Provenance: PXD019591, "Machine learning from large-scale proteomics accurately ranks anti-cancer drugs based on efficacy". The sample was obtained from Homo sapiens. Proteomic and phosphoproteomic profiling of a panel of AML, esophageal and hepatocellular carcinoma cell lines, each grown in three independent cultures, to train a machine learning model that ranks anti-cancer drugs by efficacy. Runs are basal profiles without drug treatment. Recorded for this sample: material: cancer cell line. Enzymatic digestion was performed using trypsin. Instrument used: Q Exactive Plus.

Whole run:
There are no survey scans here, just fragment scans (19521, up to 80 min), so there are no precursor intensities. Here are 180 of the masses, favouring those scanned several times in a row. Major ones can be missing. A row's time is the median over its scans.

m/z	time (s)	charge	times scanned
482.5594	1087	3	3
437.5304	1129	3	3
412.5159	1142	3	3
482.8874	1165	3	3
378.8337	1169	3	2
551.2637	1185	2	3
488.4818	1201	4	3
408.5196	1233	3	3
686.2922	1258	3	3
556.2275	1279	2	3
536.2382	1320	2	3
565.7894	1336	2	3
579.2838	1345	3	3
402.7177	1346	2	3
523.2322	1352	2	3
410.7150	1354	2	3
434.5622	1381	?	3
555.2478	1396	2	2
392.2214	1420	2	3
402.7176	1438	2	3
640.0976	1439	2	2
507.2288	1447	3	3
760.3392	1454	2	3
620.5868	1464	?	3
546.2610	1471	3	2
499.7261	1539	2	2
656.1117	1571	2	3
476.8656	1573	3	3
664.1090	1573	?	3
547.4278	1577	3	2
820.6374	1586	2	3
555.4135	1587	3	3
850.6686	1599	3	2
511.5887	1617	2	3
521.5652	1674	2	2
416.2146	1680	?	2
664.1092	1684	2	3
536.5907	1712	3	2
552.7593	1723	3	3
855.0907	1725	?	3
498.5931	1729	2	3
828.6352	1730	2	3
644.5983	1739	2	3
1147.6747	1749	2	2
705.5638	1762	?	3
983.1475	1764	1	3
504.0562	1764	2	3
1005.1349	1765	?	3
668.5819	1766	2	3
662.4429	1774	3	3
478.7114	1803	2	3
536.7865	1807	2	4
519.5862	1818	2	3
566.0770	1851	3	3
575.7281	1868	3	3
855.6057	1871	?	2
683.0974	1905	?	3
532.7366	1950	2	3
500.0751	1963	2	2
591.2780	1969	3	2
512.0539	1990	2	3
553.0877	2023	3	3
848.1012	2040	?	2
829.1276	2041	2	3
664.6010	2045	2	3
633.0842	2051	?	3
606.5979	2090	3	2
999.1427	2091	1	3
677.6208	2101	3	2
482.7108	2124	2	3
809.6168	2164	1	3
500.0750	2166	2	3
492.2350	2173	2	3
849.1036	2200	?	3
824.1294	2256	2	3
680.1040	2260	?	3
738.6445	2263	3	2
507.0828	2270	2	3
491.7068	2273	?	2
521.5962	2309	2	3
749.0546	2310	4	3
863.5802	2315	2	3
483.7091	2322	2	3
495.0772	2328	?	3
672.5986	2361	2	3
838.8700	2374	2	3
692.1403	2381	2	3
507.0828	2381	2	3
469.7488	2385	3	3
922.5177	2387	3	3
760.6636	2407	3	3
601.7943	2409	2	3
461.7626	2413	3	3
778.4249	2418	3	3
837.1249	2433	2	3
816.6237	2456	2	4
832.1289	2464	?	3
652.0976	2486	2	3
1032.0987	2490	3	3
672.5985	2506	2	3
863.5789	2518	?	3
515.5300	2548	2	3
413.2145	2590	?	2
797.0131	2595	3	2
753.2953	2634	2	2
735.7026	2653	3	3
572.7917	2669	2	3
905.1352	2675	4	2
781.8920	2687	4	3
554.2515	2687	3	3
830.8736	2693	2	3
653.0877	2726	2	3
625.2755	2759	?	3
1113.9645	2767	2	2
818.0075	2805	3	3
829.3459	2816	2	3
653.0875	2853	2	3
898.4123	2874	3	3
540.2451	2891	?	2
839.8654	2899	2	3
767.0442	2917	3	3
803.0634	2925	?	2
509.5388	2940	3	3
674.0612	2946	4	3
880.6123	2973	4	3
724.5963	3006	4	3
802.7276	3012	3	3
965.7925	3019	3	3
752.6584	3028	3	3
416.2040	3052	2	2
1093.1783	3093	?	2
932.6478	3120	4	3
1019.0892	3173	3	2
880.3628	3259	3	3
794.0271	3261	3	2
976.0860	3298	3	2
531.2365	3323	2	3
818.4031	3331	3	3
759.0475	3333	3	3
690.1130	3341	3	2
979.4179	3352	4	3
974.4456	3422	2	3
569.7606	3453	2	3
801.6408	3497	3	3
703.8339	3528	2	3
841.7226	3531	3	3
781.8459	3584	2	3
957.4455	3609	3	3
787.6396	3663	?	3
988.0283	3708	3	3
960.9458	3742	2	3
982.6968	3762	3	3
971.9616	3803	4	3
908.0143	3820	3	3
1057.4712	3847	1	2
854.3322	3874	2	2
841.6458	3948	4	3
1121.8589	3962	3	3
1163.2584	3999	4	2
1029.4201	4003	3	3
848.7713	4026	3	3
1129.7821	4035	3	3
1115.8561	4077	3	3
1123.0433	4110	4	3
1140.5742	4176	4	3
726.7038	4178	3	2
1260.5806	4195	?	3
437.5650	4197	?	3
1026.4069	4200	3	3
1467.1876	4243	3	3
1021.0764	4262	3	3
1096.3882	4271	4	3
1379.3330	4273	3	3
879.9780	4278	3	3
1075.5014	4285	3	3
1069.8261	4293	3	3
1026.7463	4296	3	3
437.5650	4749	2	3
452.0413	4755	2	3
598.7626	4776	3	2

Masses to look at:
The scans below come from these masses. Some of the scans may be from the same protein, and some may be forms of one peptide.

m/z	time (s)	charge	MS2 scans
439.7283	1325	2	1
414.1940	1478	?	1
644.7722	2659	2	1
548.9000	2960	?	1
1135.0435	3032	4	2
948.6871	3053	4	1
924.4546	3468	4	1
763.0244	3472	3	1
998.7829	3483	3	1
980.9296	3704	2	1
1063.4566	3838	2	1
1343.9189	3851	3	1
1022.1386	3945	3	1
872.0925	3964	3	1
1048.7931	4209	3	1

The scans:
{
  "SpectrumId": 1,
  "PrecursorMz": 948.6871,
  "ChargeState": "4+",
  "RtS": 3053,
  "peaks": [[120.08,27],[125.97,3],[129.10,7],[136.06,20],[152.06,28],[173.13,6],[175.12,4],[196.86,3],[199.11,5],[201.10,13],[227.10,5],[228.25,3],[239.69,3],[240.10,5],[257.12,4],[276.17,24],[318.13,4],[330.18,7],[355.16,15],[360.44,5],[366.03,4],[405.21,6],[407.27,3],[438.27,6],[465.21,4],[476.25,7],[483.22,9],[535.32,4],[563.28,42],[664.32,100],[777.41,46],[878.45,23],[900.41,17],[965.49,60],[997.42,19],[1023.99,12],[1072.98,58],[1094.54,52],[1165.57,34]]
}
Likeliest peptide: LSFASETPLEKEPHS[+79.9663]PADQPEQQAESTLTSAETR
Confidence: 0.40
Competing matches: LSFASET[+79.9663]PLEKEPHSPADQPEQQAESTLTSAETR (prob. 0.30); LS[+79.9663]FASETPLEKEPHSPADQPEQQAESTLTSAETR (prob. 0.10); LSFAS[+79.9663]ETPLEKEPHSPADQPEQQAESTLTSAETR (prob. 0.10)
Positional isomers that this scan does not fully resolve.
Protein: Zinc finger protein 106 (ZNF106, Q9H2Y7)
Fragment matches for the first candidate: 120.08: immonium F, 173.13: a2, 175.12: y1, 199.11: internal TP, 227.10: internal EP, 257.12: internal QQ, 276.17: y2, 318.13: internal SET, 330.18: b3-H2O, 355.16: internal QPE, 405.21: y3, 476.25: y4, 483.22: internal QPEQ, 563.28: y5, 664.32: y6, 777.41: y7, 878.45: y8, 965.49: y9, 1023.99: b19-H3PO4++, 1072.98: b19++, 1094.54: y10, 1165.57: y11

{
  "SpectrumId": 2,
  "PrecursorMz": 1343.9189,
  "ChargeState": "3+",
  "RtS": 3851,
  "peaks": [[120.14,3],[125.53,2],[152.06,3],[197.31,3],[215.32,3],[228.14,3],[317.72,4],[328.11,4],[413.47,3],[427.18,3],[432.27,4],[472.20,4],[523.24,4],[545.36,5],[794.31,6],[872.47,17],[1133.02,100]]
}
Likeliest peptide: INDELEGLGLDAGS[+79.9663]EGDPPRDDC[+57.0215]YDSSSLPDDISVVK
Confidence: 0.60
Protein: BEN domain-containing protein 3 (BEND3, Q5T5X7), if the peptide is right
Fragment matches: 228.14: b2, 328.11: internal PDD, 432.27: y4, 472.20: b4, 545.36: y5, 872.47: y8, 1133.02: y20++

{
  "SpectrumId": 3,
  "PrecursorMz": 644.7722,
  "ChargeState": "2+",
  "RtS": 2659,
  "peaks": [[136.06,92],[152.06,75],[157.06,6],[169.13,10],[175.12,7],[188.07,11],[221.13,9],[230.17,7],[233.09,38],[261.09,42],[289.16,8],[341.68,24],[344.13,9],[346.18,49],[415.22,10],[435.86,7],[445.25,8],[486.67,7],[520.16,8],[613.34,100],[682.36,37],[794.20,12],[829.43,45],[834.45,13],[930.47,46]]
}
Likeliest peptide: METFS[+79.9663]PAVGNR
Confidence: 0.99
Protein: HAUS augmin-like complex subunit 6 (HAUS6, Q7Z4H7)
Fragment matches: 175.12: y1, 233.09: a2, 261.09: b2, 289.16: y2, 341.68: y7-H3PO4++, 344.13: b3-H2O, 346.18: y3, 415.22: y8-H3PO4++, 445.25: y4, 613.34: y6, 682.36: y7-H3PO4, 829.43: y8-H3PO4, 930.47: y9-H3PO4

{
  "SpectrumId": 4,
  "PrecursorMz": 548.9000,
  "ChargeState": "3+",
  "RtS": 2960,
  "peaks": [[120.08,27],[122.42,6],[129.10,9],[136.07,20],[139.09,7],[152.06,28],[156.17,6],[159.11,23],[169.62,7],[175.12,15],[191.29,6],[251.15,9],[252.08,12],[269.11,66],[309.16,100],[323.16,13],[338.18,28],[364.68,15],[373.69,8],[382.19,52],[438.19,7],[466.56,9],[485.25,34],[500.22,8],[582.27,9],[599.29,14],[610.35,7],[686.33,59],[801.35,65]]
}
Likeliest peptide: MHLPS[+79.9663]PTDSNFYR
Confidence: 0.98
Protein: Epidermal growth factor receptor (EGFR, P00533)
Fragment matches: 120.08: immonium F, 175.12: y1, 251.15: internal HL, 269.11: b2, 323.16: b6-H3PO4++, 338.18: y2, 373.69: b7-H3PO4++, 382.19: b3, 485.25: y3, 582.27: y4-NH3, 599.29: y4, 686.33: y5, 801.35: y6

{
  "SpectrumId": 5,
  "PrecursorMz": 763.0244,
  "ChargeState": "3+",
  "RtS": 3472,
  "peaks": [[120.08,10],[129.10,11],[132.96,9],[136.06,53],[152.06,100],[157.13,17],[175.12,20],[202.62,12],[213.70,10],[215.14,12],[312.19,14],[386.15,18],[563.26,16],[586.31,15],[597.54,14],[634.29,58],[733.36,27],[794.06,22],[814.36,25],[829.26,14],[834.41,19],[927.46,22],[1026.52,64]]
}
Likeliest peptide: TPLLSSLSATSNNS[+79.9663]TVAC[+57.0215]IDR
Confidence: 0.20
Competing matches: TPLLSSLSATS[+79.9663]NNSTVAC[+57.0215]IDR (prob. 0.15); TPLLSS[+79.9663]LSATSNNSTVAC[+57.0215]IDR (prob. 0.15); TPLLSSLS[+79.9663]ATSNNSTVAC[+57.0215]IDR (prob. 0.15)
Positional isomers that this scan does not fully resolve.
Protein: Epidermal growth factor receptor (EGFR, P00533), if the peptide is right
Fragment matches for the first candidate: 175.12: y1, 312.19: b3, 563.26: y4, 634.29: y5, 733.36: y6, 834.41: y7

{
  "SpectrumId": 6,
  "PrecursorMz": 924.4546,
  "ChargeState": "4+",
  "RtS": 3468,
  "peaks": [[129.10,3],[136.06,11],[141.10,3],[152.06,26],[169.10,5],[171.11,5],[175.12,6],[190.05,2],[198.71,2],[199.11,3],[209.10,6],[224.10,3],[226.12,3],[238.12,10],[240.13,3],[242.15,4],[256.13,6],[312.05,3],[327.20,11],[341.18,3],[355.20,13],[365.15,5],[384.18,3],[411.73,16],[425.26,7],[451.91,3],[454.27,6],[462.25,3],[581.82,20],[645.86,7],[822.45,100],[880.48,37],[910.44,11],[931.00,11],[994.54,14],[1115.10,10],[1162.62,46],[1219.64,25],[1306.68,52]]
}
Likeliest peptide: AHSS[+79.9663]PASLQLGAVS[+79.9663]PGTLTPTGVVSGPAATPTAQHLR
Confidence: 0.50
Competing matches: AHS[+79.9663]SPASLQLGAVS[+79.9663]PGTLTPTGVVSGPAATPTAQHLR (prob. 0.15); AHSSPAS[+79.9663]LQLGAVS[+79.9663]PGTLTPTGVVSGPAATPTAQHLR (prob. 0.10); AHSS[+79.9663]PAS[+79.9663]LQLGAVSPGTLTPTGVVSGPAATPTAQHLR (prob. 0.05)
Positional isomers that this scan does not fully resolve.
Protein: Transcriptional coactivator YAP1 (YAP1, P46937), if the peptide is right
Fragment matches for the first candidate: 141.10: internal PA-CO, 169.10: internal PA, 171.11: internal LG, 175.12: y1, 199.11: internal TP, 209.10: b2, 226.12: internal GPA, 238.12: internal PAS-H2O, 240.13: internal PAA, 242.15: internal LQ, 256.13: internal PAS, 341.18: internal VSGP, 355.20: internal PTGV, 365.15: b4-H3PO4, 411.73: y7++, 425.26: y3, 454.27: internal PTGVV, 462.25: y8++, 581.82: y11++, 822.45: y7, 880.48: y18++, 931.00: y19++, 994.54: y9, 1115.10: y23++, 1162.62: y11, 1219.64: y12, 1306.68: y13

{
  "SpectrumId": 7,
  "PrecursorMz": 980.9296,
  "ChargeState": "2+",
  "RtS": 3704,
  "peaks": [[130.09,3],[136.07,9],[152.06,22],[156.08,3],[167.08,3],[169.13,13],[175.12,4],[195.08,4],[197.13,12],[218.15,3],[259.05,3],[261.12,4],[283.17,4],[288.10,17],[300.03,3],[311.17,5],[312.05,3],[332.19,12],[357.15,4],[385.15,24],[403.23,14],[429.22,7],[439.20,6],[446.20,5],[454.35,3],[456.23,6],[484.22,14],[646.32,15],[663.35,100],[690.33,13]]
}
Likeliest peptide: [+42.0106]-MNPVYS[+79.9663]PGSSGVPYANAK
Confidence: 0.65
Competing matches: [+42.0106]-MNPVYSPGSS[+79.9663]GVPYANAK (prob. 0.10); [+42.0106]-MNPVYSPGS[+79.9663]SGVPYANAK (prob. 0.10)
Positional isomers that this scan does not fully resolve.
Protein: Myelin-associated neurite-outgrowth inhibitor (FAM168B, A1KXE4)
Fragment matches for the first candidate: 130.09: y1-NH3, 169.13: internal PV-CO, 197.13: internal PV, 218.15: y2, 261.12: internal PY, 288.10: b2, 311.17: internal NPV, 332.19: y3, 357.15: a3, 385.15: b3, 403.23: y4, 456.23: a4, 484.22: b4, 646.32: y6-NH3, 663.35: y6, 690.33: y14-H3PO4++

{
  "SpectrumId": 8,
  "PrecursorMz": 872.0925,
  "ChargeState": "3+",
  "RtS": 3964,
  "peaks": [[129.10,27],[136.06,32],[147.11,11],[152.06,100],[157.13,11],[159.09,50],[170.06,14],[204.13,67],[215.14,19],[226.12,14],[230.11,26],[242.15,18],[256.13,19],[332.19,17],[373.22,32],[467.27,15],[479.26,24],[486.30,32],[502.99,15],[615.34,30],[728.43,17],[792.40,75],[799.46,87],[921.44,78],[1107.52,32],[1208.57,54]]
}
Likeliest peptide: TQLGAIYIDASC[+57.0215]LTWEGQQFQGK
Confidence: 0.90
Protein: Nuclear transport factor 2 (NUTF2, P61970)
Fragment matches: 129.10: y1-H2O, 147.11: y1, 159.09: immonium W, 204.13: y2, 215.14: internal LT, 230.11: b2, 242.15: internal QL, 332.19: y3, 479.26: y4, 792.40: y7, 921.44: y8, 1107.52: y9, 1208.57: y10

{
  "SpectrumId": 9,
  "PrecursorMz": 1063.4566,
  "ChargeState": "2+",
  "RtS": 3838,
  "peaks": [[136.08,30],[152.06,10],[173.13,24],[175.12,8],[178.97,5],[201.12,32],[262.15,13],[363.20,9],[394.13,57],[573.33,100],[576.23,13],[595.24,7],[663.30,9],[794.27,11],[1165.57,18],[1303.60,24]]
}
Likeliest peptide: SIYDDISS[+79.9663]PGLGST[+79.9663]PLTSR
Confidence: 0.45
Competing matches: SIYDDISS[+79.9663]PGLGS[+79.9663]TPLTSR (prob. 0.20); SIYDDIS[+79.9663]SPGLGST[+79.9663]PLTSR (prob. 0.10)
Positional isomers that this scan does not fully resolve.
Protein: Nucleoporin NUP35 (NUP35, Q8NFH5), if the peptide is right
Fragment matches for the first candidate: 136.08: immonium Y, 173.13: a2, 175.12: y1, 201.12: b2, 262.15: y2, 363.20: y3, 394.13: internal YDD, 573.33: y5, 576.23: b5-H2O, 1165.57: y11

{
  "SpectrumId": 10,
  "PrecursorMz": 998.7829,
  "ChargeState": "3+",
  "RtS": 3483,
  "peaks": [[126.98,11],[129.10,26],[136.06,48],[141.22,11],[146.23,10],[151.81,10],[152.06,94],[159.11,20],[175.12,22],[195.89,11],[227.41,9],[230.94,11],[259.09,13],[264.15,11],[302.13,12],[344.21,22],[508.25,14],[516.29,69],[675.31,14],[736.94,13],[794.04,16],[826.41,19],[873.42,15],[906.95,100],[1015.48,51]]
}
Likeliest peptide: TLNAEGTDALGPNVDGTSVS[+79.9663]PGDTEPMIR
Confidence: 0.40
Competing matches: TLNAEGTDALGPNVDGTS[+79.9663]VSPGDTEPMIR (prob. 0.10)
Positional isomers that this scan does not fully resolve.
Protein: Cytospin-B (SPECC1, Q5M775), if the peptide is right
Fragment matches for the first candidate: 175.12: y1, 508.25: y9++, 516.29: y4, 1015.48: y9

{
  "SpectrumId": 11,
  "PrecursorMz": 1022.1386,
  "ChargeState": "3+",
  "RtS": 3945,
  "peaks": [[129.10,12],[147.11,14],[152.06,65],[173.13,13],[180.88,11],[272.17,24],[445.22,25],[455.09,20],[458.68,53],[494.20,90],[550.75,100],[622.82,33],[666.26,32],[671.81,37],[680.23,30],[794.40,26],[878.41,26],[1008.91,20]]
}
Likeliest peptide: RGSS[+79.9663]PDVHALLEITEESDAVLVDKSDSD
Confidence: 0.70
Competing matches: RGS[+79.9663]SPDVHALLEITEESDAVLVDKSDSD (prob. 0.20)
Positional isomers that this scan does not fully resolve.
Protein: Caveolae-associated protein 1 (CAVIN1, Q6NZI2)
Fragment matches for the first candidate: 445.22: b9-H3PO4++, 458.68: b8++, 494.20: b9++, 550.75: b10++, 622.82: b12-H3PO4++, 666.26: y6, 671.81: b12++, 680.23: b6, 794.40: b15-H3PO4++, 878.41: y8

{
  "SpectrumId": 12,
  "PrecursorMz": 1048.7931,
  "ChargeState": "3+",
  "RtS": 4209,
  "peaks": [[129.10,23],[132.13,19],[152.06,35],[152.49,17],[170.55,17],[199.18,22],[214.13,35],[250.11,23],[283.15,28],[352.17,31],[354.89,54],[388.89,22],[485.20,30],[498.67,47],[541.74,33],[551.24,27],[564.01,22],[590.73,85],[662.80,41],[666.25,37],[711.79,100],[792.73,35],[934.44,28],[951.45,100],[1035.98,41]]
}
Likeliest peptide: RGS[+79.9663]S[+79.9663]PDVHALLEITEESDAVLVDKSDSD
Confidence: 0.90
Protein: Caveolae-associated protein 1 (CAVIN1, Q6NZI2)
Fragment matches: 214.13: b2, 283.15: b3-H3PO4, 485.20: b9-H3PO4++, 498.67: b8++, 541.74: b10-H3PO4++, 590.73: b10++, 662.80: b12-H3PO4++, 666.25: y6, 711.79: b12++

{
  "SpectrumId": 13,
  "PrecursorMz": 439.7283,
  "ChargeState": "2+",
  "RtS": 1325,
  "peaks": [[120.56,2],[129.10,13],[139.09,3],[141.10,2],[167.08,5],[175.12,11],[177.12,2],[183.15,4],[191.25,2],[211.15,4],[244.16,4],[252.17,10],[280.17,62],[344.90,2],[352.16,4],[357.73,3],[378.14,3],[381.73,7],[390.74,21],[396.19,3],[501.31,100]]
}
Likeliest peptide: no confident match

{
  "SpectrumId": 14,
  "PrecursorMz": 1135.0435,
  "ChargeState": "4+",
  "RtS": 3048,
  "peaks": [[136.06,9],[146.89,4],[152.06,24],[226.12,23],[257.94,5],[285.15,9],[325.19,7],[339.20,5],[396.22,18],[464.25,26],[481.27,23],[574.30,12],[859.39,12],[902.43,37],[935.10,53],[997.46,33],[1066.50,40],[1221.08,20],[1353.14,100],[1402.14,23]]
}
Likeliest peptide: not identified

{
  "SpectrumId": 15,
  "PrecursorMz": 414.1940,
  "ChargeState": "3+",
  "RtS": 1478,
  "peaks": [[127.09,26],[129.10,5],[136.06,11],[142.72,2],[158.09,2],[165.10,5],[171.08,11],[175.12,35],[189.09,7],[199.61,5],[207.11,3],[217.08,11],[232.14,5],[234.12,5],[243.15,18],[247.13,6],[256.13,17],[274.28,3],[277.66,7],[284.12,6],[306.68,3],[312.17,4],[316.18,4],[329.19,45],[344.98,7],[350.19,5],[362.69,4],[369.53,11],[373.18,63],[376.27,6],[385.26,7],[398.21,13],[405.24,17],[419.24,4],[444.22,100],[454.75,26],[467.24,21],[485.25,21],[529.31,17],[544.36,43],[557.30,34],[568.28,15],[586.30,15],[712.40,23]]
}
Likeliest peptide: RTDALTSS[+79.9663]PGR
Confidence: 0.95
Protein: DNA replication licensing factor MCM2 (MCM2, P49736)
Fragment matches: 158.09: y1-NH3, 165.10: y3++, 171.08: internal TS-H2O, 175.12: y1, 189.09: internal TS, 199.61: y4-H3PO4++, 217.08: internal TD, 232.14: y2, 312.17: y3-NH3, 329.19: y3, 350.19: y7-H3PO4++, 373.18: b3, 398.21: y4-H3PO4, 444.22: b4, 485.25: y5-H3PO4, 529.31: a5, 557.30: b5, 586.30: y6-H3PO4

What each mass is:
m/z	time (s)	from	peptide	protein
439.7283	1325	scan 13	not assigned	-
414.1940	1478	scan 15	RTDALTSS[+79.9663]PGR	MCM2
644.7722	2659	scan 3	METFS[+79.9663]PAVGNR	HAUS6
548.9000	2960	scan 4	MHLPS[+79.9663]PTDSNFYR	EGFR
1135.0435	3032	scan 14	not assigned	-
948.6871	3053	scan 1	LSFASETPLEKEPHS[+79.9663]PADQPEQQAESTLTSAETR (site uncertain)	ZNF106
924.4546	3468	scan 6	AHSS[+79.9663]PASLQLGAVS[+79.9663]PGTLTPTGVVSGPAATPTAQHLR (uncertain)	YAP1, if the peptide is right
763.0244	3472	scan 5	TPLLSSLSATSNNS[+79.9663]TVAC[+57.0215]IDR (only a guess)	EGFR, if the peptide is right
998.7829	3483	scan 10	TLNAEGTDALGPNVDGTSVS[+79.9663]PGDTEPMIR (only a guess)	SPECC1, if the peptide is right
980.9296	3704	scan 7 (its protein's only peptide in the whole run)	[+42.0106]-MNPVYS[+79.9663]PGSSGVPYANAK (site uncertain)	FAM168B (rests on one peptide)
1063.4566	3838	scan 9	SIYDDISS[+79.9663]PGLGST[+79.9663]PLTSR (only a guess)	NUP35, if the peptide is right
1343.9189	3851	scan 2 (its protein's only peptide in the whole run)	INDELEGLGLDAGS[+79.9663]EGDPPRDDC[+57.0215]YDSSSLPDDISVVK (uncertain)	BEND3, if the peptide is right (rests on one peptide)
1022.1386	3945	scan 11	RGSS[+79.9663]PDVHALLEITEESDAVLVDKSDSD (site uncertain)	CAVIN1
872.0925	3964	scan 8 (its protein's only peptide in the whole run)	TQLGAIYIDASC[+57.0215]LTWEGQQFQGK	NUTF2 (rests on one peptide)
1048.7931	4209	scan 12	RGS[+79.9663]S[+79.9663]PDVHALLEITEESDAVLVDKSDSD	CAVIN1